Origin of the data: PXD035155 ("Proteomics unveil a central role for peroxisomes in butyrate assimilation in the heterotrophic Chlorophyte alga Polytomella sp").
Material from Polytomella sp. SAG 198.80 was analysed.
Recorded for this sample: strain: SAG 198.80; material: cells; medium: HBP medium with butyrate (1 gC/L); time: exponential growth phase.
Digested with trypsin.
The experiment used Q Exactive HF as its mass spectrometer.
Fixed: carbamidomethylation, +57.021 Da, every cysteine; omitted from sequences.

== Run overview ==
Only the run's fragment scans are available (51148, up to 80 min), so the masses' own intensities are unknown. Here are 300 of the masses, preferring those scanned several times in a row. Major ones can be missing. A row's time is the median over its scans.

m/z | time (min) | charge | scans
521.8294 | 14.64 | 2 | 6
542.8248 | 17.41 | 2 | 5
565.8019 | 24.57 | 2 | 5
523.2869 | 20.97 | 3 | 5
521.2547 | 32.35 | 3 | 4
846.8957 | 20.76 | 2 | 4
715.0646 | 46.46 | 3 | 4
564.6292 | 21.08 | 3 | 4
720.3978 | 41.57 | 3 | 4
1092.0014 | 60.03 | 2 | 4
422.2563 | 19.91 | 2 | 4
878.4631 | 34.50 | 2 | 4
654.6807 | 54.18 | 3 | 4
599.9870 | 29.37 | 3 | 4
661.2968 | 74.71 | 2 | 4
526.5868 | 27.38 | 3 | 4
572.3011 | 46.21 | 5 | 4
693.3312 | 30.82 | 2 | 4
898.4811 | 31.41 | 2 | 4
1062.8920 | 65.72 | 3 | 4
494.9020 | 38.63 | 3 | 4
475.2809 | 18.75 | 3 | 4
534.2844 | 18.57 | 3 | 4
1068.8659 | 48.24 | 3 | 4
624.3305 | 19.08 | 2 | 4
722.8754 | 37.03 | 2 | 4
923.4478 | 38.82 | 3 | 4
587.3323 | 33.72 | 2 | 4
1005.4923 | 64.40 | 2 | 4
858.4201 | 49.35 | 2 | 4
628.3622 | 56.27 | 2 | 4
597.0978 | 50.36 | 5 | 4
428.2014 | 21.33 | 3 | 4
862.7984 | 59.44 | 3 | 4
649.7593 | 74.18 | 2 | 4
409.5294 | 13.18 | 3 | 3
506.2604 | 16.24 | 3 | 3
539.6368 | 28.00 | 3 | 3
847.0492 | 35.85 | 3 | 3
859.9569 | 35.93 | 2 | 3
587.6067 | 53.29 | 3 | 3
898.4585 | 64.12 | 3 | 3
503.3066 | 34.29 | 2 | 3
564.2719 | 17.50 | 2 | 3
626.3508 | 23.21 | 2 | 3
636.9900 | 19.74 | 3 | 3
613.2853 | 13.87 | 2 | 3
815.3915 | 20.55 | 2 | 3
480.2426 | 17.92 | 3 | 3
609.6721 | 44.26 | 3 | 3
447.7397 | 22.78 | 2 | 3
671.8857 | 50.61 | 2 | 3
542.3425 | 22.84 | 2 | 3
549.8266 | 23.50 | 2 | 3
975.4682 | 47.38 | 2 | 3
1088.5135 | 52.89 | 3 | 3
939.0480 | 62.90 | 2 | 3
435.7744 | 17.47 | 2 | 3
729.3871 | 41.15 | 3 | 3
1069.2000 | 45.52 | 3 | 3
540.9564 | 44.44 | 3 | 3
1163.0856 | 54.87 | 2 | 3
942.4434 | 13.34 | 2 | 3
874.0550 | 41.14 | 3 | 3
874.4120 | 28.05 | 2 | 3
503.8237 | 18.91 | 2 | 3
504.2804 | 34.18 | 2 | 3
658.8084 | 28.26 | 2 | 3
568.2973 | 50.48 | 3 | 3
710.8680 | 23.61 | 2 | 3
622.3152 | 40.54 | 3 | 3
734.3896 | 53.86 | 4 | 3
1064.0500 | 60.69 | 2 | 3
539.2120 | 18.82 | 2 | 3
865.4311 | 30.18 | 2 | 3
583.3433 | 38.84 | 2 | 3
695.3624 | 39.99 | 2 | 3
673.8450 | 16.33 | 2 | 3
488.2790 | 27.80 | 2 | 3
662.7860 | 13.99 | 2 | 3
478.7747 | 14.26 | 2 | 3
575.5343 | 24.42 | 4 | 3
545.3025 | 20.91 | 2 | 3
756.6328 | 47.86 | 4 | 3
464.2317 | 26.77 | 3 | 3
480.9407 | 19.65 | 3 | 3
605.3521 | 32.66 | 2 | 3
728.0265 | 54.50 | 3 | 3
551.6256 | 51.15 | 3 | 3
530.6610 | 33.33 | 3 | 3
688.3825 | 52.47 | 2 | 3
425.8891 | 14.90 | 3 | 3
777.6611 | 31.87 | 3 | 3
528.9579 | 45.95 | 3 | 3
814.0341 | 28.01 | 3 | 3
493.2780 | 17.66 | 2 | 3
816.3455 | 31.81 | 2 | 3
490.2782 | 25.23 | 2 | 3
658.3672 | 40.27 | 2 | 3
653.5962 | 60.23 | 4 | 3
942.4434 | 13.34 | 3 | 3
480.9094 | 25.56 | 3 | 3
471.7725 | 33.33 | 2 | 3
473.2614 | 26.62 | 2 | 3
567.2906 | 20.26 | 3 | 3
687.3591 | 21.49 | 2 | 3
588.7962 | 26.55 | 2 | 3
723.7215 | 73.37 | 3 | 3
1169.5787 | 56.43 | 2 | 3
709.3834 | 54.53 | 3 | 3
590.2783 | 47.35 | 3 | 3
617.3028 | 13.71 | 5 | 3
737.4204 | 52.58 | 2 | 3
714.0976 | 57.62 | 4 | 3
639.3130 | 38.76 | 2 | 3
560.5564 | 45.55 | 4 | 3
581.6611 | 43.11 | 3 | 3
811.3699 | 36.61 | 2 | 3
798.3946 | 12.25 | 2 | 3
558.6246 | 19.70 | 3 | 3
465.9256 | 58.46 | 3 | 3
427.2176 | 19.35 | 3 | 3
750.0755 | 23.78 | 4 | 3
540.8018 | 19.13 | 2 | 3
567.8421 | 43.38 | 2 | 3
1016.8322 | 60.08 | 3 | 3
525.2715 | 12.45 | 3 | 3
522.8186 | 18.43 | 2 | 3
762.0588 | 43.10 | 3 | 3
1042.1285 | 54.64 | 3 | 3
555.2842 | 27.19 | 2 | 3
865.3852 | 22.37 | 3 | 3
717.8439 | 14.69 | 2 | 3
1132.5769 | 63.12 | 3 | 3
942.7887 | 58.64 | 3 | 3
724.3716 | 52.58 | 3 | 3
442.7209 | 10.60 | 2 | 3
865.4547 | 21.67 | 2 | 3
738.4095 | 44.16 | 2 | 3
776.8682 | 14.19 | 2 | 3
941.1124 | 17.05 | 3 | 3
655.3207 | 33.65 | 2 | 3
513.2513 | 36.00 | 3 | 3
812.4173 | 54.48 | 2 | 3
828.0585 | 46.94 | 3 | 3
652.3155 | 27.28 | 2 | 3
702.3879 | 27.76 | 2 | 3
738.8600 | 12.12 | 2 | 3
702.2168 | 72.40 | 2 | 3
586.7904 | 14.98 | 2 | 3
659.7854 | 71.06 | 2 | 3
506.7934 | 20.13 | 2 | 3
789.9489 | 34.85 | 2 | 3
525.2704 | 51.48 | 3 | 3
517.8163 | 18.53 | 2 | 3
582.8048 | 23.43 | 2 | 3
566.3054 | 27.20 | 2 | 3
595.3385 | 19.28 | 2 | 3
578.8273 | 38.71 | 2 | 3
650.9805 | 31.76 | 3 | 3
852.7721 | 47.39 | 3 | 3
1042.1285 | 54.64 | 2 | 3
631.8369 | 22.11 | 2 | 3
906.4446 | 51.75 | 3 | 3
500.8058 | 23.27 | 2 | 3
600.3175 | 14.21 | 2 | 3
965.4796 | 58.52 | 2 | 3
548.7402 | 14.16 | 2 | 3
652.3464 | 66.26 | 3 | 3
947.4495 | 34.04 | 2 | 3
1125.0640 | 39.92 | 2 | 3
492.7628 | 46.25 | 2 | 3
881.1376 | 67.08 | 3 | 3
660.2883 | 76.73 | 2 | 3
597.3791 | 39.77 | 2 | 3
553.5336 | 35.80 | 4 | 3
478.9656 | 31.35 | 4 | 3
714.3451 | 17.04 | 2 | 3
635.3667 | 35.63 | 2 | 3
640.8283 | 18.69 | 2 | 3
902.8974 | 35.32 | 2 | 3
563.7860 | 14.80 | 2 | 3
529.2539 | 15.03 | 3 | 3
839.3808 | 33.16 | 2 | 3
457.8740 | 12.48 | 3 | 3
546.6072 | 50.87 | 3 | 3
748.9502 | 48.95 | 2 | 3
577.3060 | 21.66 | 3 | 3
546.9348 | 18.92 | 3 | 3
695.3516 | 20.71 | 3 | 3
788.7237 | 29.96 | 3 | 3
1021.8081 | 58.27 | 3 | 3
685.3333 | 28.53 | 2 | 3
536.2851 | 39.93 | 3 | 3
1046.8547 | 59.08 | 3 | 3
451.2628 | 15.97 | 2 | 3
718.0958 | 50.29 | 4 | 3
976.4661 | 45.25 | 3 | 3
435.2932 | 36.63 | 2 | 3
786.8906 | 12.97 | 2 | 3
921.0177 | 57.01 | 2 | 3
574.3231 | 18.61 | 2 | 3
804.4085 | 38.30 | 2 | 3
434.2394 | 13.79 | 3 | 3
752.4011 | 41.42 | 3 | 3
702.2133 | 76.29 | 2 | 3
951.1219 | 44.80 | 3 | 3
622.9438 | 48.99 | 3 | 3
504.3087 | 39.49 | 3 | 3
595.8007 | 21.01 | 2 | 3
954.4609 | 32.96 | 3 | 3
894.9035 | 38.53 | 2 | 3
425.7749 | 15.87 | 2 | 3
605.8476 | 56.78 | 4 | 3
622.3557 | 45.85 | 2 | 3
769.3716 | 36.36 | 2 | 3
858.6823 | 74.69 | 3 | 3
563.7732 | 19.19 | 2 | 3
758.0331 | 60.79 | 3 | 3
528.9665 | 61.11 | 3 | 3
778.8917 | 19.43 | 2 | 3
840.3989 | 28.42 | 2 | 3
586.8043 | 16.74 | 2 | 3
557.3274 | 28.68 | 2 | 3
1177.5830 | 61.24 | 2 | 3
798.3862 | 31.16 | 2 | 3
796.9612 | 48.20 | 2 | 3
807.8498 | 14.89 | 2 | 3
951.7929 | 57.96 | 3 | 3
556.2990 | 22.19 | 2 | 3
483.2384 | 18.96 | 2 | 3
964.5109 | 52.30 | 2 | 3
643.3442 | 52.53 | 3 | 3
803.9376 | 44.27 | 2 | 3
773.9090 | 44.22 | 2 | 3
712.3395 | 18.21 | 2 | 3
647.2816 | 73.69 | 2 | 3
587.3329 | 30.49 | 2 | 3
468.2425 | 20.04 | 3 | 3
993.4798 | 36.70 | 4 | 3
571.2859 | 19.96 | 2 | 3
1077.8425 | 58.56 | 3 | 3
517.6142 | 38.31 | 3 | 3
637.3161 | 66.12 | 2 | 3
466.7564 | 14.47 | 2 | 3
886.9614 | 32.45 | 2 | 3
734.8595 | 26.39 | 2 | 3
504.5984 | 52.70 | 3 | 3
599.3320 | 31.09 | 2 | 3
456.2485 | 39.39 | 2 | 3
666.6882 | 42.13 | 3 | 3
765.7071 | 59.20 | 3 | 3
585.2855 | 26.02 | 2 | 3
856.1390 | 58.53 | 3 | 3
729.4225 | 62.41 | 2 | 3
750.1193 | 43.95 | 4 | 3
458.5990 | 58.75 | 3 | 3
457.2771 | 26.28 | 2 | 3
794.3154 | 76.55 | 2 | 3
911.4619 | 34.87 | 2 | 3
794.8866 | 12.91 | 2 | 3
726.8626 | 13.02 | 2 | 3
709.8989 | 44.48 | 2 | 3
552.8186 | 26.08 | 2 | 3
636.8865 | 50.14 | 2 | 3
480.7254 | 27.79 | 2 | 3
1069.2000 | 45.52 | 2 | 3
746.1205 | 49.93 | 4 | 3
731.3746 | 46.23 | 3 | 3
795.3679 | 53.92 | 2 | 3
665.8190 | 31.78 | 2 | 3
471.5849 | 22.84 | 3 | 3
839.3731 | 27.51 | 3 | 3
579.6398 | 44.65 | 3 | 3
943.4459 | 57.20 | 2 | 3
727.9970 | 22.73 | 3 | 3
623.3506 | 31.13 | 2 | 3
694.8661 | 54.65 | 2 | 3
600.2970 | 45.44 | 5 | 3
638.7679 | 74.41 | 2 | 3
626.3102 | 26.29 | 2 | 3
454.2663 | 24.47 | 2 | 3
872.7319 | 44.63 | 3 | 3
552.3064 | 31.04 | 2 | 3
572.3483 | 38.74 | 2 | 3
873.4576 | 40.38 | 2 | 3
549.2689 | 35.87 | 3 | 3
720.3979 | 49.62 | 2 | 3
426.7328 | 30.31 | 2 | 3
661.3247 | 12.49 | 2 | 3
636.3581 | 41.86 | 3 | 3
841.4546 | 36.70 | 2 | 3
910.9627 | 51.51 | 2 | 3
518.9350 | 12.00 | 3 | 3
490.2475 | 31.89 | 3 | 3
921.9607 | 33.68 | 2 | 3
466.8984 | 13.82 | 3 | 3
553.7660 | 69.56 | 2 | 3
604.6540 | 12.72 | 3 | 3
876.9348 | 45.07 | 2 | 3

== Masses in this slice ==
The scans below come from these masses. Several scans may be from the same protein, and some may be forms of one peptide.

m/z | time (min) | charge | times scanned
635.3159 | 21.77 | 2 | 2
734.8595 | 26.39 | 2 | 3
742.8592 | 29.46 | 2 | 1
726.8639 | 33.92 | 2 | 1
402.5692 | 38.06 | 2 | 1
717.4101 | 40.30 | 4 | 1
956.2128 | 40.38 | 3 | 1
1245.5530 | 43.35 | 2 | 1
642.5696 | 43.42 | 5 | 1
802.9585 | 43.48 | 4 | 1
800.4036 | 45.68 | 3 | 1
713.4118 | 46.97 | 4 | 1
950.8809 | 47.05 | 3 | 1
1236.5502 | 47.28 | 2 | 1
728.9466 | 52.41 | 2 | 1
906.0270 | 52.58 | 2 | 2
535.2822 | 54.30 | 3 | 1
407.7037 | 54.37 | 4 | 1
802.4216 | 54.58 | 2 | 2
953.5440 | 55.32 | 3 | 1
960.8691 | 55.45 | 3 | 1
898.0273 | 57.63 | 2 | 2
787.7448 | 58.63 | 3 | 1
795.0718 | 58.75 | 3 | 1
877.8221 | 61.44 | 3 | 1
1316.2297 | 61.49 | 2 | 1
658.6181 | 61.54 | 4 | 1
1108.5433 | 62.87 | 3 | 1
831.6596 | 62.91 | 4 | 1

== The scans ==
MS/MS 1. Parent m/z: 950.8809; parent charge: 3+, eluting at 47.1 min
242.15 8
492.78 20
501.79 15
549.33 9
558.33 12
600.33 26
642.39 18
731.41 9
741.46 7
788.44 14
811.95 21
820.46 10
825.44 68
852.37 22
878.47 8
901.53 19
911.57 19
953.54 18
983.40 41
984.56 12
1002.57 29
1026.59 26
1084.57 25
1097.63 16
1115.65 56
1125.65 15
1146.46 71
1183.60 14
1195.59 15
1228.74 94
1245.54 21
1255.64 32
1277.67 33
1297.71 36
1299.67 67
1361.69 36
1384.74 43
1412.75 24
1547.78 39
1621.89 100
Hits:
- IPVVGGHAGITILPLISQMKPQPAEVGK	90%
From: Malate dehydrogenase (PPAR00522_LOCUS4260, A0A6U0UL10, Polytomella parva)
Fragment annotation:
242.15: int(AGI)
492.78: b11-H2O++
501.79: b11++
549.33: b12-H2O++
558.33: b12++
600.33: y6
731.41: b8
788.44: b9
811.95: y15++
825.44: y8
901.53: b10
953.54: y9
984.56: b11-H2O
1002.57: b11
1084.57: y10
1097.63: b12-H2O
1115.65: b12
1195.59: y11-NH3
1228.74: b13
1299.67: y12
1412.75: y13

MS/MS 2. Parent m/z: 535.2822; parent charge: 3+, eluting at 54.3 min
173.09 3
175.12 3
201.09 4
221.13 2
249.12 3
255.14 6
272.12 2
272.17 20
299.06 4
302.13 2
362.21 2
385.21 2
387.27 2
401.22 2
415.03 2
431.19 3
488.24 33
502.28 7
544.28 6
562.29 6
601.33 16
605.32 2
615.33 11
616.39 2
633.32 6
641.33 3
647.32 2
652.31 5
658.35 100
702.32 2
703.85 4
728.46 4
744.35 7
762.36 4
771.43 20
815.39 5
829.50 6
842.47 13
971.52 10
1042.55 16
Hits:
- AETFLAEALGLSEPR	99%
From: Malate dehydrogenase (PPAR00522_LOCUS4260, A0A6U0UL10, Polytomella parva)
Fragment annotation:
173.09: a2
175.12: y1
201.09: b2
221.13: int(TF-CO)
249.12: int(TF)
255.14: y2-NH3
272.12: int(AEA)
272.17: y2
302.13: b3
362.21: int(TFL)
385.21: int(LAEA)
401.22: y3
431.19: b4-H2O
488.24: y4
544.28: b5-H2O
562.29: b5
601.33: y5
633.32: b6
641.33: y6-NH3
658.35: y6
744.35: b7-H2O
762.36: b7
771.43: y7
815.39: b8-H2O
842.47: y8
971.52: y9
1042.55: y10

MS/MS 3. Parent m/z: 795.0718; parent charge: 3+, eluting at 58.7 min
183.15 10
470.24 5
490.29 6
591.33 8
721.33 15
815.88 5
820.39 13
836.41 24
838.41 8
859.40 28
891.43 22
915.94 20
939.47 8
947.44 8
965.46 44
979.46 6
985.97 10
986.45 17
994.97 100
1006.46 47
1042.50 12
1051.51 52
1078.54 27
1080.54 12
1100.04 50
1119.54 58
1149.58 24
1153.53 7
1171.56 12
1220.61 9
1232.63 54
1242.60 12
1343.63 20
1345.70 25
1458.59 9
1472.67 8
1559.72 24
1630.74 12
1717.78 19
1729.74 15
Hits:
- ALPLGTLSASETAALENMTTELK with a sodium ion in place of a proton (+21.982 Da); the site is not settled	90%
From: Malate dehydrogenase (PPAR00522_LOCUS4260, A0A6U0UL10, Polytomella parva)
Fragment annotation:
490.29: y4
591.33: y5
815.88: y15++
836.41: y7
859.40: y16++
915.94: y17++
947.44: y8-H2O
965.46: y8
985.97: y19-H2O++
986.45: y19-NH3++
994.97: y19++
1042.50: y20-H2O++
1051.51: y20++
1078.54: y9
1100.04: y21++
1149.58: y10
1220.61: y11
1472.67: y13
1559.72: y14
1630.74: y15
1717.78: y16

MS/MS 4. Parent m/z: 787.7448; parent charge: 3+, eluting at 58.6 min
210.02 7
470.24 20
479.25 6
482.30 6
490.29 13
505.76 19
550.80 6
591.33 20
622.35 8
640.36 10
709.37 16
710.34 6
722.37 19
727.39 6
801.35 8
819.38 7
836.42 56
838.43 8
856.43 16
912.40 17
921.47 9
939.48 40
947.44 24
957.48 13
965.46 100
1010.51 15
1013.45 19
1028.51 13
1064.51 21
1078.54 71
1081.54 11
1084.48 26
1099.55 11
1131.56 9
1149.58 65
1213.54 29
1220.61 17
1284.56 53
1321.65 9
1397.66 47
Compared with scan 3, the neutral mass is about 21.98 Da lighter. The peaks in common include that scan's y4, y5, y7, y8, y9, y10 and y11.
Hits:
- ALPLGTLSASETAALENMTTELK	85%
From: Malate dehydrogenase (PPAR00522_LOCUS4260, A0A6U0UL10, Polytomella parva)
Fragment annotation:
482.30: int(PLGTL)
490.29: y4
591.33: y5
722.37: y6
819.38: y7-NH3
836.42: y7
947.44: y8-H2O
965.46: y8
1078.54: y9
1131.56: y10-H2O
1149.58: y10
1220.61: y11
1321.65: y12

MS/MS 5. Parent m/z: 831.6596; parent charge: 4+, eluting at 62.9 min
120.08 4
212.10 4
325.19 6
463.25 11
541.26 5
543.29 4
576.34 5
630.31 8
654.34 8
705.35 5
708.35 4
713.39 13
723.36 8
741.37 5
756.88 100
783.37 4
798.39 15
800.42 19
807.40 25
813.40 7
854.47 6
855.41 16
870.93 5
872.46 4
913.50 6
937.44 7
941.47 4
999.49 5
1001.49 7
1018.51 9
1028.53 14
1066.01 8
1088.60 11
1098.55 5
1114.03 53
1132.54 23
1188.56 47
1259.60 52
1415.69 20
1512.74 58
Hits:
- AFPNISELSLYDVFNTPGVACDLSHISTGAK	90%
From: Malate dehydrogenase (PPAR00522_LOCUS4260, A0A6U0UL10, Polytomella parva)
Fragment annotation:
120.08: immonium F
212.10: int(PN)
325.19: int(PNI)
463.25: y5
541.26: int(PNISE)
543.29: b5
576.34: y6
630.31: y12++
654.34: int(PNISEL)
708.35: y14++
713.39: y7
741.37: b7-H2O
756.88: y15++
798.39: y16-H2O++
800.42: y8
807.40: y16++
855.41: b8-NH3
872.46: b8
913.50: y9
941.47: b9-H2O
1028.53: y10
1188.56: y11
1259.60: y12
1415.69: y14
1512.74: y15

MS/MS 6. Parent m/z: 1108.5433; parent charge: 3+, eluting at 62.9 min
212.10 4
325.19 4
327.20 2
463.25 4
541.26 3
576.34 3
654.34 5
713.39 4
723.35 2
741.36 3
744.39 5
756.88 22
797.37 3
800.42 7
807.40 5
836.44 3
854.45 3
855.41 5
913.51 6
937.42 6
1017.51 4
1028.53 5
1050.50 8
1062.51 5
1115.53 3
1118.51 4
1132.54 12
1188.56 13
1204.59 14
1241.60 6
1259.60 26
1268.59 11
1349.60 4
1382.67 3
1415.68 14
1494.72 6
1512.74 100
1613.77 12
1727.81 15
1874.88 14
The same neutral mass as scan 5, at another charge and at about the same time. The peaks in common include that scan's y9, y10, y11, y12, y14, y15, y15++ and y16++.
Hits:
- AFPNISELSLYDVFNTPGVACDLSHISTGAK	90%
From: Malate dehydrogenase (PPAR00522_LOCUS4260, A0A6U0UL10, Polytomella parva)
Fragment annotation:
212.10: int(PN)
325.19: int(PNI)
463.25: y5
541.26: int(PNISE)
576.34: y6
654.34: int(PNISEL)
713.39: y7
741.36: b7-H2O
756.88: y15++
800.42: y8
807.40: y16++
854.45: b8-H2O
855.41: b8-NH3
913.51: y9
1028.53: y10
1188.56: y11
1241.60: y12-H2O
1259.60: y12
1382.67: y26-NH3++
1415.68: y14
1494.72: y15-H2O
1512.74: y15
1613.77: y16
1727.81: y17
1874.88: y18

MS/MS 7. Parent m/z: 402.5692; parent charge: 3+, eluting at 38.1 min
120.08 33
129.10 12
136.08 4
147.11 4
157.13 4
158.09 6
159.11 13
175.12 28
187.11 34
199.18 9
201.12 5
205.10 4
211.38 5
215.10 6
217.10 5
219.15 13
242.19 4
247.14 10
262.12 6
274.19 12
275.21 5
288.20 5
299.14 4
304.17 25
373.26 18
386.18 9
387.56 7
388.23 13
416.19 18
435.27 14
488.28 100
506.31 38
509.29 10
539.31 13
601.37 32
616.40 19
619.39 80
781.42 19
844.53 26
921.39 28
Hits:
- VFGVTTLDVVR	99%
From: Malate dehydrogenase (PPAR00522_LOCUS4260, A0A6U0UL10, Polytomella parva)
Fragment annotation:
120.08: immonium F
158.09: y1-NH3
175.12: y1
219.15: a2
247.14: b2
274.19: y2
304.17: b3
373.26: y3
488.28: y4
601.37: y5

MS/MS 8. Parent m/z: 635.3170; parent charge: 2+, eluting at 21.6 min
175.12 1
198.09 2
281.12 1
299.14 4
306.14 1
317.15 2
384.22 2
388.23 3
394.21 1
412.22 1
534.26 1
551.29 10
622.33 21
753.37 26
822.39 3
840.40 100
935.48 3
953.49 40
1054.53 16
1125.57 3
Hits:
- GSATLSM[Oxidation]AFAAAR	99%
From: Malate dehydrogenase (PPAR00522_LOCUS4260, A0A6U0UL10, Polytomella parva)
Fragment annotation:
175.12: y1
198.09: b3-H2O
299.14: b4-H2O
317.15: b4
388.23: y4
412.22: b5-H2O
753.37: y7
822.39: y8-H2O
840.40: y8
935.48: y9-H2O
953.49: y9
1054.53: y10
1125.57: y11

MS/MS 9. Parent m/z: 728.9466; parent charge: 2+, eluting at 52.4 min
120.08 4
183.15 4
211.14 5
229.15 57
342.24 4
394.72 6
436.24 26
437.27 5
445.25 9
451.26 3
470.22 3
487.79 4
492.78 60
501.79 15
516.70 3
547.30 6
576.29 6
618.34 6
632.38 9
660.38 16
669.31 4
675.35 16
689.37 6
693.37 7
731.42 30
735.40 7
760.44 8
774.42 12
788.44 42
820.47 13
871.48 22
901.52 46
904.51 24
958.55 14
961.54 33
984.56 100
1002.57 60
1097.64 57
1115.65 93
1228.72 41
Against scan 1, this peptide measures about 1393.74 Da lighter. Shared peaks include scan 1's b8, b9, b10, b11, b11++ and b12.
Hits:
- IPVVGGHAGITILPL	99%
From: Malate dehydrogenase (PPAR00522_LOCUS4260, A0A6U0UL10, Polytomella parva)
Fragment annotation:
183.15: a2
211.14: b2
229.15: y2
342.24: y3
394.72: b9++
451.26: b10++
492.78: b11-H2O++
501.79: b11++
547.30: int(PVVGGH)
632.38: a7
660.38: b7
731.42: b8
788.44: b9
901.52: b10
984.56: b11-H2O
1002.57: b11
1097.64: b12-H2O
1115.65: b12

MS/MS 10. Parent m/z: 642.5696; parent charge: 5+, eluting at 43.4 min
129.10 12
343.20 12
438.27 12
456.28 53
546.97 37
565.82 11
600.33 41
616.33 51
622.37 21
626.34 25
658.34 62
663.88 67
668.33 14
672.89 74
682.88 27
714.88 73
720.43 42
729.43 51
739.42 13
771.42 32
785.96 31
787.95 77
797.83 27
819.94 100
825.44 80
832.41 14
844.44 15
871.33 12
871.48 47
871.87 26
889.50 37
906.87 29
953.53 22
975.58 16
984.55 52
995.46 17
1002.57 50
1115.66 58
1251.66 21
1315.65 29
Compared with scan 1, this peptide measures about 358.19 Da heavier. Recurring here: that scan's y6, y8 and y9.
Hits:
- DVKIPVVGGHAGITILPLISQM[Oxidation]KPQPAEVGK	90%
From: Malate dehydrogenase (PPAR00522_LOCUS4260, A0A6U0UL10, Polytomella parva)
Fragment annotation:
129.10: y1-H2O
343.20: b3
438.27: b4-H2O
456.28: b4
546.97: y15+++
565.82: b12++
600.33: y6
622.37: b13++
626.34: y12-CH4SO++
658.34: y12++
663.88: b14-H2O++
672.89: b14++
714.88: y13++
720.43: b15-H2O++
729.43: b15++
739.42: y14-CH4SO++
771.42: y14++
785.96: b16++
787.95: y15-CH4SO++
819.94: y15++
825.44: y8
953.53: y9
984.55: b10-H2O
1002.57: b10
1315.65: y12

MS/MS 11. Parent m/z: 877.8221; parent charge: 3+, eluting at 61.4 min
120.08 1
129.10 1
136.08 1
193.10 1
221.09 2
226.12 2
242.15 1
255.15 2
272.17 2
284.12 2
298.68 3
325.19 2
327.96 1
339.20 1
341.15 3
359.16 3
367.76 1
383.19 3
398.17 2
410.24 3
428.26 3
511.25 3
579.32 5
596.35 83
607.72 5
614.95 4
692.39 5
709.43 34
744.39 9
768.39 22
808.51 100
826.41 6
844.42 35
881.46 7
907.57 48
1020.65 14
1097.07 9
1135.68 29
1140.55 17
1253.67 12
Hits:
- GYLGPDQLPQALSGVDLVVIPAGVPR	90%
From: Malate dehydrogenase (PPAR00522_LOCUS4260, A0A6U0UL10, Polytomella parva)
Fragment annotation:
136.08: immonium Y
193.10: a2
221.09: b2
226.12: int(PQ)
242.15: int(QL)
255.15: y2-NH3
272.17: y2
298.68: y6++
325.19: int(PAGV)
339.20: int(QLP)
341.15: int(PDQ)
359.16: int(SGVD)
383.19: int(LGPD)
398.17: int(GPDQ)
410.24: int(LPQA)
428.26: y4
579.32: y6-NH3
596.35: y6
709.43: y7
808.51: y8
826.41: b8-H2O
844.42: b8
907.57: y9
1020.65: y10
1135.68: y11
1140.55: b11
1253.67: b12

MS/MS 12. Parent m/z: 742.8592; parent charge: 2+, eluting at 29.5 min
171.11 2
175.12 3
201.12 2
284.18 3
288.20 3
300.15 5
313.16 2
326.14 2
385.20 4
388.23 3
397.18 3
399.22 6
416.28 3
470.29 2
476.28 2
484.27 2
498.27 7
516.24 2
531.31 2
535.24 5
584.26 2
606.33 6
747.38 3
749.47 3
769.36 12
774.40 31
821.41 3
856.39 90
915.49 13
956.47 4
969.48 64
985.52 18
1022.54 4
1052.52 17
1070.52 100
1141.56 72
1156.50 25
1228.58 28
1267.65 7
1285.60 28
Hits:
- AGAGSATLSM[Dioxidation]AFAAAR	90%
From: Malate dehydrogenase (PPAR00522_LOCUS4260, A0A6U0UL10, Polytomella parva)
Fragment annotation:
175.12: y1
201.12: int(LS)
326.14: b5-H2O
388.23: y4
397.18: b6-H2O
516.24: b7
606.33: y6
769.36: y7
856.39: y8
969.48: y9
1052.52: y10-H2O
1070.52: y10
1141.56: y11
1228.58: y12
1285.60: y13

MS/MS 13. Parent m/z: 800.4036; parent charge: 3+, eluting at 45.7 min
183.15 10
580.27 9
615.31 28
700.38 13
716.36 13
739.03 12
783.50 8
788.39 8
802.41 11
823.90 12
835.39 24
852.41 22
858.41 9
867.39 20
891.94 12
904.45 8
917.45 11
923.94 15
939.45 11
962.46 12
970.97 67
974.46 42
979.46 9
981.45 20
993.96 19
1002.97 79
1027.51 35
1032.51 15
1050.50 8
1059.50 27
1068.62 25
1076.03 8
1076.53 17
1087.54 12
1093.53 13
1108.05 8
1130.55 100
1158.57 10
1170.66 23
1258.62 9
Hits:
- ALPLGTLSASETAALENM[Oxidation]TTELK plus a sodium ion in place of a proton (+21.982 Da), site not determined	40%
From: Malate dehydrogenase (PPAR00522_LOCUS4260, A0A6U0UL10, Polytomella parva), if the peptide is right
Fragment annotation:
739.03: y21+++
835.39: y7-NH3
852.41: y7
858.41: y16-H2O++
867.39: y16++
917.45: y8-CH4SO
923.94: y17++
970.97: y19-CH4SO++
974.46: y18++
981.45: y8
993.96: y19-H2O++
1002.97: y19++
1027.51: y20-CH4SO++
1050.50: y20-H2O++
1059.50: y20++
1076.03: y21-CH4SO++
1076.53: y9-H2O
1108.05: y21++

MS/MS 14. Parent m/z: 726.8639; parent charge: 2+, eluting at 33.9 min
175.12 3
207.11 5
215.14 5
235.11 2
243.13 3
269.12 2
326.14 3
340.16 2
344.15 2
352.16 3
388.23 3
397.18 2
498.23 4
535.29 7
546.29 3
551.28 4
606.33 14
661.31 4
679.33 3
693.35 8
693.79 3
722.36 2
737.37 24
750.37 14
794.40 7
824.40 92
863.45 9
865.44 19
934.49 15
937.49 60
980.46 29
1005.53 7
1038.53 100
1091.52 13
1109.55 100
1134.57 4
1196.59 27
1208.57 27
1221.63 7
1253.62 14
Relative to scan 12, the neutral mass is about 31.99 Da lighter. Recurring here: that scan's y1, y4 and y6. Moved by the same mass: that scan's y7 to 737.37, y8 to 824.40, y9 to 937.49, y10 to 1038.53, y12 to 1196.59.
Hits:
- AGAGSATLSMAFAAAR	99%
From: Malate dehydrogenase (PPAR00522_LOCUS4260, A0A6U0UL10, Polytomella parva)
Fragment annotation:
175.12: y1
215.14: int(TL)
326.14: b5-H2O
344.15: b5
388.23: y4
397.18: b6-H2O
498.23: b7-H2O
535.29: y5
546.29: y11-H2O++
606.33: y6
737.37: y7
824.40: y8
937.49: y9
1038.53: y10
1196.59: y12
1253.62: y13

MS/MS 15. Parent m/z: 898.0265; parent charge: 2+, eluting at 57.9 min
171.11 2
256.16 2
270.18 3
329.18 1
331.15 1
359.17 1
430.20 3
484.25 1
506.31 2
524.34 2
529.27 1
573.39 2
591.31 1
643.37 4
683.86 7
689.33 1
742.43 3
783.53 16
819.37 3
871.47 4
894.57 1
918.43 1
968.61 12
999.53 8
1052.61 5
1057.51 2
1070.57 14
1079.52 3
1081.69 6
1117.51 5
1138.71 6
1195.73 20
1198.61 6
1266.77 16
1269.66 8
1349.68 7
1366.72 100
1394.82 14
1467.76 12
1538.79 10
Hits:
- VAVMGAAGGIGQPLSLLLK	99%
From: Malate dehydrogenase (PPAR00522_LOCUS4260, A0A6U0UL10, Polytomella parva)
Fragment annotation:
171.11: b2
270.18: b3
524.34: int(PLSLL)
529.27: b6
573.39: y5
783.53: y7
894.57: y8-NH3
968.61: y9
1081.69: y10
1138.71: y11
1195.73: y12
1266.77: y13
1394.82: y15

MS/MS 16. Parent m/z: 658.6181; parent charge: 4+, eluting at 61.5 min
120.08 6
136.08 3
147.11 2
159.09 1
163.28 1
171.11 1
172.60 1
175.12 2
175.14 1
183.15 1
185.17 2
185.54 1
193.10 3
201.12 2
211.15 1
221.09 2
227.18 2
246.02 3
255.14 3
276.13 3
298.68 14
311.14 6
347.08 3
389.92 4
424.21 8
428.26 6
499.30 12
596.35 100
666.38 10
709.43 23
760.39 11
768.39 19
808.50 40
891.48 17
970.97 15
The same neutral mass as scan 11, at another charge and at about the same time. The peaks in common include scan 11's b2, y4, y6, y6++, y7 and y8.
Hits:
- GYLGPDQLPQALSGVDLVVIPAGVPR	90%
From: Malate dehydrogenase (PPAR00522_LOCUS4260, A0A6U0UL10, Polytomella parva)
Fragment annotation:
136.08: immonium Y
171.11: int(LG)
175.12: y1
183.15: int(LP-CO)
193.10: a2
201.12: int(LS)
211.15: int(LP)
221.09: b2
255.14: y2-NH3
298.68: y6++
428.26: y4
499.30: y5
596.35: y6
709.43: y7
808.50: y8

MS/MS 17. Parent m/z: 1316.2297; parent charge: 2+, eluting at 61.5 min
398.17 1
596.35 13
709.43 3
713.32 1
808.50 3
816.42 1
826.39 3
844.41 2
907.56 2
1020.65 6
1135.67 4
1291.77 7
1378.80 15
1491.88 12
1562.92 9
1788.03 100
Same neutral mass as scan 11, in a different charge state and at about the same time. Shared peaks include scan 11's b8, y6, y7, y8, y9, y10 and y11.
Hits:
- GYLGPDQLPQALSGVDLVVIPAGVPR	90%
From: Malate dehydrogenase (PPAR00522_LOCUS4260, A0A6U0UL10, Polytomella parva)
Fragment annotation:
398.17: int(GPDQ)
596.35: y6
709.43: y7
713.32: b7-H2O
808.50: y8
816.42: a8
826.39: b8-H2O
844.41: b8
907.56: y9
1020.65: y10
1135.67: y11
1291.77: y13
1378.80: y14
1491.88: y15
1562.92: y16
1788.03: y18

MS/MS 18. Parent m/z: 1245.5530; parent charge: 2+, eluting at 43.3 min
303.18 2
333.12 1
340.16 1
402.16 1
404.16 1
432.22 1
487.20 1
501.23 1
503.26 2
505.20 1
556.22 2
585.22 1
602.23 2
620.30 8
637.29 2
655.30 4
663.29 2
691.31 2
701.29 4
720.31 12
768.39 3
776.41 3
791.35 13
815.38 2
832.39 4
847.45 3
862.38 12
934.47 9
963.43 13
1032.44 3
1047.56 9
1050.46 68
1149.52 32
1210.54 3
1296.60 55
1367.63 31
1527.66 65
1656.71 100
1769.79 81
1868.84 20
Hits:
- AM[Oxidation]GGATDVIECAFVSTAAGCAEGAR selected as M+2	99%
From: Malate dehydrogenase (PPAR00522_LOCUS4260, A0A6U0UL10, Polytomella parva)
Fragment annotation:
303.18: y3
333.12: b4
340.16: b5-CH4SO
404.16: b5
432.22: y4
487.20: b6-H2O
503.26: y5
505.20: b6
602.23: b7-H2O
655.30: b8-CH4SO
663.29: y6
701.29: b8-H2O
720.31: y7
768.39: b9-CH4SO
791.35: y8
832.39: b9
862.38: y9
963.43: y10
1032.44: y11-H2O
1050.46: y11
1149.52: y12
1296.60: y13
1367.63: y14
1527.66: y15
1656.71: y16
1769.79: y17
1868.84: y18

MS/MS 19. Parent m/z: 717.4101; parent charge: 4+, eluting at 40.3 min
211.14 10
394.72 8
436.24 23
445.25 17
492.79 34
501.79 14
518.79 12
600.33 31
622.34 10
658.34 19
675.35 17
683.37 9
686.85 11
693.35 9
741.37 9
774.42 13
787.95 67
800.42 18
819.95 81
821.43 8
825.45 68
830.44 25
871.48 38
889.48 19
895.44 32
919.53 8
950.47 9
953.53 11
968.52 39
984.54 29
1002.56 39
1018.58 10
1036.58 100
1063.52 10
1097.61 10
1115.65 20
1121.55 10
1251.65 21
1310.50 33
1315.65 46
Compared with scan 1, the neutral mass is about 15.99 Da heavier. Shared peaks include that scan's b11, b11++, b12, y6, y8 and y9. Moved by the same mass, divided by the ion's charge: that scan's y12 to 1315.65, y15++ to 819.95.
Hits:
- IPVVGGHAGITILPLISQM[Oxidation]KPQPAEVGK	80%
- IPVVGGHAGTIILPLISQM[Oxidation]KPQPAEVGK	10%
These differ by one swap of neighbours.
From: Malate dehydrogenase (PPAR00522_LOCUS4260, A0A6U0UL10, Polytomella parva), if the peptide is right
Fragment annotation (top candidate):
211.14: b2
394.72: b9++
492.79: b11-H2O++
501.79: b11++
600.33: y6
658.34: y12++
787.95: y15-CH4SO++
819.95: y15++
825.45: y8
953.53: y9
1002.56: b11
1036.58: y10-CH4SO
1115.65: b12
1315.65: y12

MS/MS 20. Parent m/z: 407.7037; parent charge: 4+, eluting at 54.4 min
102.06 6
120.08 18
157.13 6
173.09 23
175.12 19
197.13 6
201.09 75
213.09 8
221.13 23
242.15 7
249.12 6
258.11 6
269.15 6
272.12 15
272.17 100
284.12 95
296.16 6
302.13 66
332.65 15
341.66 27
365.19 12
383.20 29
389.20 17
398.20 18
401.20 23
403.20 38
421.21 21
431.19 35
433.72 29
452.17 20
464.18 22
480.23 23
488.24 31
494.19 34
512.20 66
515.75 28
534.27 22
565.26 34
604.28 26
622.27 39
Against scan 2, this peptide measures about 23.96 Da heavier. The peaks in common include that scan's b2, b3, y1 and y2. Moved by the same mass: scan 2's y4 to 512.20.
Hits:
- AETFLAEALGLSEPR plus an aluminium ion in place of three protons (+23.958 Da), site not determined	90%
From: Malate dehydrogenase (PPAR00522_LOCUS4260, A0A6U0UL10, Polytomella parva)
Fragment annotation:
102.06: immonium E
120.08: immonium F
173.09: a2
175.12: y1
201.09: b2
213.09: y3++
221.13: int(TF-CO)
242.15: int(ALG)
249.12: int(TF)
272.12: int(AEA)
272.17: y2
284.12: b3-H2O
302.13: b3
332.65: y6-H2O++
341.66: y6++
389.20: y7-H2O++
398.20: y7++
403.20: precursor-H2O++++
431.19: b4-H2O
433.72: y8++
494.19: y4-H2O
512.20: y4

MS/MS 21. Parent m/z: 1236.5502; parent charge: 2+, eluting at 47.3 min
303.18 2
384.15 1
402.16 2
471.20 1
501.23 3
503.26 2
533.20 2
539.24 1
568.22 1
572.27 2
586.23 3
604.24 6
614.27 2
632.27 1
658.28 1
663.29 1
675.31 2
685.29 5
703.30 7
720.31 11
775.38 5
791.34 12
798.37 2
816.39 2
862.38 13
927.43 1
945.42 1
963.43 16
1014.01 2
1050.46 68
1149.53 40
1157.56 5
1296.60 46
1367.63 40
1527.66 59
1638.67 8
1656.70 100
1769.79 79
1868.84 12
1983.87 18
Hits:
- AMGGATDVIECAFVSTAAGCAEGAR	99%
From: Malate dehydrogenase (PPAR00522_LOCUS4260, A0A6U0UL10, Polytomella parva)
Fragment annotation:
303.18: y3
471.20: b6-H2O
503.26: y5
586.23: b7-H2O
604.24: b7
663.29: y6
675.31: y14-H2O++
685.29: b8-H2O
703.30: b8
720.31: y7
791.34: y8
816.39: b9
862.38: y9
963.43: y10
1050.46: y11
1149.53: y12
1296.60: y13
1367.63: y14
1527.66: y15
1656.70: y16
1769.79: y17
1983.87: y19

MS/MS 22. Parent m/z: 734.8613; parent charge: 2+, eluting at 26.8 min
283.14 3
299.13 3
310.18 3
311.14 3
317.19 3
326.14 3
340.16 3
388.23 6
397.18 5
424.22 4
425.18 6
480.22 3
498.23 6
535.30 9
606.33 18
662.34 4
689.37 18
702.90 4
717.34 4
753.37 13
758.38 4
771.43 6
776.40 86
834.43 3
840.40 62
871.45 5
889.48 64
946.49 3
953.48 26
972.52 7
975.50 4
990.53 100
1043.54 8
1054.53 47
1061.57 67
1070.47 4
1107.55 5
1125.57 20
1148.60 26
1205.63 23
Relative to scan 14, the neutral mass is about 15.99 Da heavier. The peaks in common include that scan's y4, y5 and y6. Shifted by that mass: scan 14's y7 to 753.37, y8 to 840.40, y9 to 953.48, y10 to 1054.53.
Hits:
- AGAGSATLSM[Oxidation]AFAAAR	99%
From: Malate dehydrogenase (PPAR00522_LOCUS4260, A0A6U0UL10, Polytomella parva)
Fragment annotation:
317.19: y3
326.14: b5-H2O
388.23: y4
397.18: b6-H2O
498.23: b7-H2O
535.30: y5
606.33: y6
689.37: y7-CH4SO
753.37: y7
776.40: y8-CH4SO
840.40: y8
889.48: y9-CH4SO
953.48: y9
990.53: y10-CH4SO
1054.53: y10
1061.57: y11-CH4SO
1107.55: y11-H2O
1125.57: y11
1148.60: y12-CH4SO
1205.63: y13-CH4SO

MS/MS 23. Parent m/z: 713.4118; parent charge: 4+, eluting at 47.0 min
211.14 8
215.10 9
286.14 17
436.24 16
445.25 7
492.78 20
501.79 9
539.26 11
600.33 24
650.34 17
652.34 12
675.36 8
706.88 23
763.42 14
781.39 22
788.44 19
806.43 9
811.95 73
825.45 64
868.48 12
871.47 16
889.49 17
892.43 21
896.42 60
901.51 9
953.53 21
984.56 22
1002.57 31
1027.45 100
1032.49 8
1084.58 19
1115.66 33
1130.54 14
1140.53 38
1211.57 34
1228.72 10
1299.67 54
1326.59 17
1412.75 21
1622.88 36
The same neutral mass as scan 1, at another charge and at about the same time. The peaks in common include that scan's b13, y6, y8, y9, y10, y12, y13 and y15++.
Hits:
- IPVVGGHAGITILPLISQMKPQPAEVGK	90%
From: Malate dehydrogenase (PPAR00522_LOCUS4260, A0A6U0UL10, Polytomella parva)
Fragment annotation:
211.14: b2
286.14: int(EVG)
492.78: b11-H2O++
501.79: b11++
600.33: y6
650.34: y12++
706.88: y13++
763.42: y14++
788.44: b9
811.95: y15++
825.45: y8
868.48: y16++
901.51: b10
953.53: y9
984.56: b11-H2O
1002.57: b11
1084.58: y10
1115.66: b12
1228.72: b13
1299.67: y12
1412.75: y13
1622.88: y15

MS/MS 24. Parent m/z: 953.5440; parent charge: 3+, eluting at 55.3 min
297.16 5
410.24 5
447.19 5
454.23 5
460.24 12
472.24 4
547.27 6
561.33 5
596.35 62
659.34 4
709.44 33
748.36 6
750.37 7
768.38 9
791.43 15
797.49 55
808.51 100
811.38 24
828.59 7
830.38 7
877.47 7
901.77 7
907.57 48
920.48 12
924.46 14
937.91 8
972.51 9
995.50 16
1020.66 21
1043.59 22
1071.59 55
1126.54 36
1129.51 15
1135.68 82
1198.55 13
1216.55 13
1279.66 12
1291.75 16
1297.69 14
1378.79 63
Against scan 17, this peptide measures about 227.17 Da heavier. Recurring here: scan 17's y6, y7, y8, y9, y10, y11 and y14. Moved by the same mass: scan 17's b8 to 1071.59 (b10 here).
Hits:
- VKGYLGPDQLPQALSGVDLVVIPAGVPR	90%
From: Malate dehydrogenase (PPAR00522_LOCUS4260, A0A6U0UL10, Polytomella parva)
Fragment annotation:
297.16: int(PQA)
410.24: int(LPQA)
454.23: int(PDQL)
561.33: b5
596.35: y6
709.44: y7
808.51: y8
907.57: y9
1020.66: y10
1043.59: a10
1071.59: b10
1135.68: y11
1279.66: b12-NH3
1378.79: y14

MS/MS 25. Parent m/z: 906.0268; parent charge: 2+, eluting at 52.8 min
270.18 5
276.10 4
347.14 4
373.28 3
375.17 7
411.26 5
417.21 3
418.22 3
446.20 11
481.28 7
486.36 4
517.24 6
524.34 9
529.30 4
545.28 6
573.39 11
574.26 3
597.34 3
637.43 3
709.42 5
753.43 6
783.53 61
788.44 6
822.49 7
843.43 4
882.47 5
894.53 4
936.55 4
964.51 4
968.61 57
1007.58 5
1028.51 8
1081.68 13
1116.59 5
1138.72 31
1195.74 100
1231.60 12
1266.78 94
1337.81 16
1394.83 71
Relative to scan 15, this peptide measures about 16.00 Da heavier. The peaks in common include that scan's y5, y7, y9, y10, y11, y12, y13 and y15. Moved by the same mass: that scan's b6 to 545.28.
Hits:
- VAVM[Oxidation]GAAGGIGQPLSLLLK	99%
From: Malate dehydrogenase (PPAR00522_LOCUS4260, A0A6U0UL10, Polytomella parva)
Fragment annotation:
270.18: b3
276.10: int(M[Oxidation]GA)
347.14: int(M[Oxidation]GAA)
373.28: y3
375.17: int(AVM[Oxidation]G)
411.26: int(PLSL)
417.21: b4
481.28: b6-CH4SO
486.36: y4
524.34: int(PLSLL)
545.28: b6
573.39: y5
637.43: int(PLSLLL)
783.53: y7
843.43: b10
964.51: b12-CH4SO
968.61: y9
1028.51: b12
1081.68: y10
1138.72: y11
1195.74: y12
1266.78: y13
1337.81: y14
1394.83: y15

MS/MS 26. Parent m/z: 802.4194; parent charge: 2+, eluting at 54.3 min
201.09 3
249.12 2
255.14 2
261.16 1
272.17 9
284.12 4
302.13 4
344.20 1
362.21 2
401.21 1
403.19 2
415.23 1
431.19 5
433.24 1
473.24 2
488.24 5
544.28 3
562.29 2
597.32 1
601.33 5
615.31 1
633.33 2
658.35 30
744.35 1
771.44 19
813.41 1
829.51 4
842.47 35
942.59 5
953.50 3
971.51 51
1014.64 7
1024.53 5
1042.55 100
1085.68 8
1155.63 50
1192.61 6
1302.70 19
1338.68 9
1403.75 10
The same neutral mass as scan 2, in a different charge state and at about the same time. The peaks in common include that scan's y3, y4, y5, y6, y7, y8, y9 and y10.
Hits:
- AETFLAEALGLSEPR	99%
From: Malate dehydrogenase (PPAR00522_LOCUS4260, A0A6U0UL10, Polytomella parva)
Fragment annotation:
201.09: b2
249.12: int(TF)
255.14: y2-NH3
261.16: int(FL)
272.17: y2
284.12: b3-H2O
302.13: b3
344.20: int(TFL-H2O)
362.21: int(TFL)
401.21: y3
431.19: b4-H2O
433.24: int(TFLA)
488.24: y4
544.28: b5-H2O
562.29: b5
601.33: y5
615.31: b6-H2O
633.33: b6
658.35: y6
744.35: b7-H2O
771.44: y7
842.47: y8
953.50: y9-H2O
971.51: y9
1042.55: y10
1155.63: y11
1302.70: y12
1403.75: y13

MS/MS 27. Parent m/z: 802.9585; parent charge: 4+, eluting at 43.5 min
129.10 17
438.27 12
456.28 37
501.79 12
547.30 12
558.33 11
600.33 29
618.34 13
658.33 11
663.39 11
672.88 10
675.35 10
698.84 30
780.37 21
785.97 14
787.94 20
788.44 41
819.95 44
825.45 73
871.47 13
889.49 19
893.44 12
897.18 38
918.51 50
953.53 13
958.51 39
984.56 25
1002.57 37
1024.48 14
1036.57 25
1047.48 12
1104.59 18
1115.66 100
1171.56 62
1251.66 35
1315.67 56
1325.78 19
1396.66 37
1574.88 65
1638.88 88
The same neutral mass as scan 10, in a different charge state and at about the same time. Shared peaks include scan 10's b14++, b16++, y6, y8, y9, y12, y12++ and y15++.
Hits:
- DVKIPVVGGHAGITILPLISQM[Oxidation]KPQPAEVGK	90%
From: Malate dehydrogenase (PPAR00522_LOCUS4260, A0A6U0UL10, Polytomella parva)
Fragment annotation:
129.10: y1-H2O
438.27: b4-H2O
456.28: b4
501.79: b10++
547.30: int(PVVGGH)
600.33: y6
658.33: y12++
672.88: b14++
785.97: b16++
787.94: y15-CH4SO++
819.95: y15++
825.45: y8
918.51: y27+++
953.53: y9
984.56: b10-H2O
1002.57: b10
1036.57: y10-CH4SO
1315.67: y12
1574.88: y15-CH4SO
1638.88: y15

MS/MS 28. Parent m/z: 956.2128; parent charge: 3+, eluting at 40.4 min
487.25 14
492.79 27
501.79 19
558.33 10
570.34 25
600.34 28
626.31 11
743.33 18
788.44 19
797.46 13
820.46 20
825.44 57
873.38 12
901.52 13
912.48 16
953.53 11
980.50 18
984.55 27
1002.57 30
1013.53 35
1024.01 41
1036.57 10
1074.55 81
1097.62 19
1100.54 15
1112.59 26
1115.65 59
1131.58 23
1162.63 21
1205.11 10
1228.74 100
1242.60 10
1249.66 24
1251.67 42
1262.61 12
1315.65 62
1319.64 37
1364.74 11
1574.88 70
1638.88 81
Relative to scan 1, the neutral mass is about 16.00 Da heavier. Shared peaks include scan 1's b11, b11++, b12, b12++, b13, y6, y8 and y9. Moved by the same mass: scan 1's y12 to 1315.65.
Hits:
- IPVVGGHAGITILPLISQM[Oxidation]KPQPAEVGK	90%
From: Malate dehydrogenase (PPAR00522_LOCUS4260, A0A6U0UL10, Polytomella parva)
Fragment annotation:
492.79: b11-H2O++
501.79: b11++
558.33: b12++
600.34: y6
788.44: b9
825.44: y8
901.52: b10
953.53: y9
984.55: b11-H2O
1002.57: b11
1036.57: y10-CH4SO
1115.65: b12
1228.74: b13
1251.67: y12-CH4SO
1315.65: y12
1364.74: y13-CH4SO
1574.88: y15-CH4SO
1638.88: y15
Likely also present: VPASQPIQYNFDSYM[Oxidation]VTDVQPGQLR (3+), giving y5 570.34, y7 797.46, y8 912.48, y9 1013.53

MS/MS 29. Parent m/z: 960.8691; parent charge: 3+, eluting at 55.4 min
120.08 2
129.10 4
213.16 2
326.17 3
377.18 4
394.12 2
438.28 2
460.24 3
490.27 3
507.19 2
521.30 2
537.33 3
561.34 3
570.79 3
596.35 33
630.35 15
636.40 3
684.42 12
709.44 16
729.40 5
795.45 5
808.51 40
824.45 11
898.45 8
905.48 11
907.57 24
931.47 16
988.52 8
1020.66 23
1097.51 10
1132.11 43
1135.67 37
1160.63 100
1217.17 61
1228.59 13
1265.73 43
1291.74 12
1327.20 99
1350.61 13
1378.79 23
Hits:
- VKGYLGPDQLPQALSGVDLVVIPAGVPR with a sodium ion in place of a proton (+21.982 Da); the site is not settled	40%
From: Malate dehydrogenase (PPAR00522_LOCUS4260, A0A6U0UL10, Polytomella parva), if the peptide is right
Fragment annotation:
213.16: int(LV)
561.34: b5
596.35: y6
709.44: y7
808.51: y8
907.57: y9
1020.66: y10
1132.11: y22++
1135.67: y11
1160.63: y23++
1217.17: y24++
1327.20: y26++
1378.79: y14

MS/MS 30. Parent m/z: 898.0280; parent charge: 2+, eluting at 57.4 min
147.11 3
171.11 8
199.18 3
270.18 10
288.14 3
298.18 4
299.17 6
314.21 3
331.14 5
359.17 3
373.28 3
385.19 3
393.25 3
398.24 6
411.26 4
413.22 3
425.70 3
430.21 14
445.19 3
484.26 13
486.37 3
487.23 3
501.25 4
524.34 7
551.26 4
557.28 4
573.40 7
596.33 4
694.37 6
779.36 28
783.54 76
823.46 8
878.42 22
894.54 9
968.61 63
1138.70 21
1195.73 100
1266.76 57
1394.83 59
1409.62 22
Same precursor as scan 15. The peaks in common include that scan's b3, y5, y7, y9, y11, y12, y13 and y15.
Hits:
- VAVMGAAGGIGQPLSLLLK	99%
From: Malate dehydrogenase (PPAR00522_LOCUS4260, A0A6U0UL10, Polytomella parva)
Fragment annotation:
147.11: y1
171.11: b2
270.18: b3
288.14: int(VMG)
298.18: int(PLS)
299.17: int(IGQ)
314.21: int(LSL)
331.14: int(MGAA)
359.17: int(AVMG)
373.28: y3
411.26: int(PLSL)
486.37: y4
524.34: int(PLSLL)
573.40: y5
783.54: y7
968.61: y9
1138.70: y11
1195.73: y12
1266.76: y13
1394.83: y15

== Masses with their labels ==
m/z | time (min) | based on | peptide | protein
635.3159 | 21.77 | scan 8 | GSATLSM[Oxidation]AFAAAR | Malate dehydrogenase (A0A6U0UL10)
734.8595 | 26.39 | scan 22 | AGAGSATLSM[Oxidation]AFAAAR | Malate dehydrogenase (A0A6U0UL10)
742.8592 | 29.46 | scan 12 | AGAGSATLSM[Dioxidation]AFAAAR | Malate dehydrogenase (A0A6U0UL10)
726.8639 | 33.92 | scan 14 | AGAGSATLSMAFAAAR | Malate dehydrogenase (A0A6U0UL10)
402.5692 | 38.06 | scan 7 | VFGVTTLDVVR | Malate dehydrogenase (A0A6U0UL10)
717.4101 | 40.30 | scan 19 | IPVVGGHAGITILPLISQM[Oxidation]KPQPAEVGK (uncertain) | Malate dehydrogenase (A0A6U0UL10), if the peptide is right
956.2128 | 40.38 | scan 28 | IPVVGGHAGITILPLISQM[Oxidation]KPQPAEVGK | Malate dehydrogenase (A0A6U0UL10)
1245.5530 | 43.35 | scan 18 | AM[Oxidation]GGATDVIECAFVSTAAGCAEGAR selected as M+2 | Malate dehydrogenase (A0A6U0UL10)
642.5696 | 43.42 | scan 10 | DVKIPVVGGHAGITILPLISQM[Oxidation]KPQPAEVGK | Malate dehydrogenase (A0A6U0UL10)
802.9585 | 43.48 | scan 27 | DVKIPVVGGHAGITILPLISQM[Oxidation]KPQPAEVGK | Malate dehydrogenase (A0A6U0UL10)
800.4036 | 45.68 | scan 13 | ALPLGTLSASETAALENM[Oxidation]TTELK with a sodium ion in place of a proton (+21.982 Da); the site is not settled (only a guess) | Malate dehydrogenase (A0A6U0UL10), if the peptide is right
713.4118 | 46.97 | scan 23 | IPVVGGHAGITILPLISQMKPQPAEVGK | Malate dehydrogenase (A0A6U0UL10)
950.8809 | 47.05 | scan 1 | IPVVGGHAGITILPLISQMKPQPAEVGK | Malate dehydrogenase (A0A6U0UL10)
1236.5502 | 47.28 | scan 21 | AMGGATDVIECAFVSTAAGCAEGAR | Malate dehydrogenase (A0A6U0UL10)
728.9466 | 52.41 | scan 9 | IPVVGGHAGITILPL | Malate dehydrogenase (A0A6U0UL10)
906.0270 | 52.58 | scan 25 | VAVM[Oxidation]GAAGGIGQPLSLLLK | Malate dehydrogenase (A0A6U0UL10)
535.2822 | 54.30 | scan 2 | AETFLAEALGLSEPR | Malate dehydrogenase (A0A6U0UL10)
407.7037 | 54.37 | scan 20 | AETFLAEALGLSEPR, carrying an aluminium ion in place of three protons (+23.958 Da) at an undetermined site | Malate dehydrogenase (A0A6U0UL10)
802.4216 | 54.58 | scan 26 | AETFLAEALGLSEPR | Malate dehydrogenase (A0A6U0UL10)
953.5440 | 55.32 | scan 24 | VKGYLGPDQLPQALSGVDLVVIPAGVPR | Malate dehydrogenase (A0A6U0UL10)
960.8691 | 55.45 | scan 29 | VKGYLGPDQLPQALSGVDLVVIPAGVPR with a sodium ion in place of a proton (+21.982 Da) (unlocalised) (only a guess) | Malate dehydrogenase (A0A6U0UL10), if the peptide is right
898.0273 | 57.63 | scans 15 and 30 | VAVMGAAGGIGQPLSLLLK | Malate dehydrogenase (A0A6U0UL10)
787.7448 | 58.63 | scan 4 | ALPLGTLSASETAALENMTTELK | Malate dehydrogenase (A0A6U0UL10)
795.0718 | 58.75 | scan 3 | ALPLGTLSASETAALENMTTELK and a sodium ion in place of a proton (+21.982 Da), position not fixed by the fragments | Malate dehydrogenase (A0A6U0UL10)
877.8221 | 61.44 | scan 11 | GYLGPDQLPQALSGVDLVVIPAGVPR | Malate dehydrogenase (A0A6U0UL10)
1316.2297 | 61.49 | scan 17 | GYLGPDQLPQALSGVDLVVIPAGVPR | Malate dehydrogenase (A0A6U0UL10)
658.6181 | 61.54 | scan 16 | GYLGPDQLPQALSGVDLVVIPAGVPR | Malate dehydrogenase (A0A6U0UL10)
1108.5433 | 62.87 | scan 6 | AFPNISELSLYDVFNTPGVACDLSHISTGAK | Malate dehydrogenase (A0A6U0UL10)
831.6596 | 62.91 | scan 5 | AFPNISELSLYDVFNTPGVACDLSHISTGAK | Malate dehydrogenase (A0A6U0UL10)

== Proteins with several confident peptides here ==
- Scans 1, 2, 3, 4, 5, 6, 7, 8, 9, 10, 11, 12, 14, 15, 16, 17, 18, 20, 21, 22, 23, 24, 25, 26, 27, 28 and 30: 13 peptides of Malate dehydrogenase (PPAR00522_LOCUS4260, A0A6U0UL10, Polytomella parva). These scans cover residues 21-98, 160-216, 242-257, 265-289 and 312-334 of its 364 residues. Scans 13, 19 and 29 may belong here too.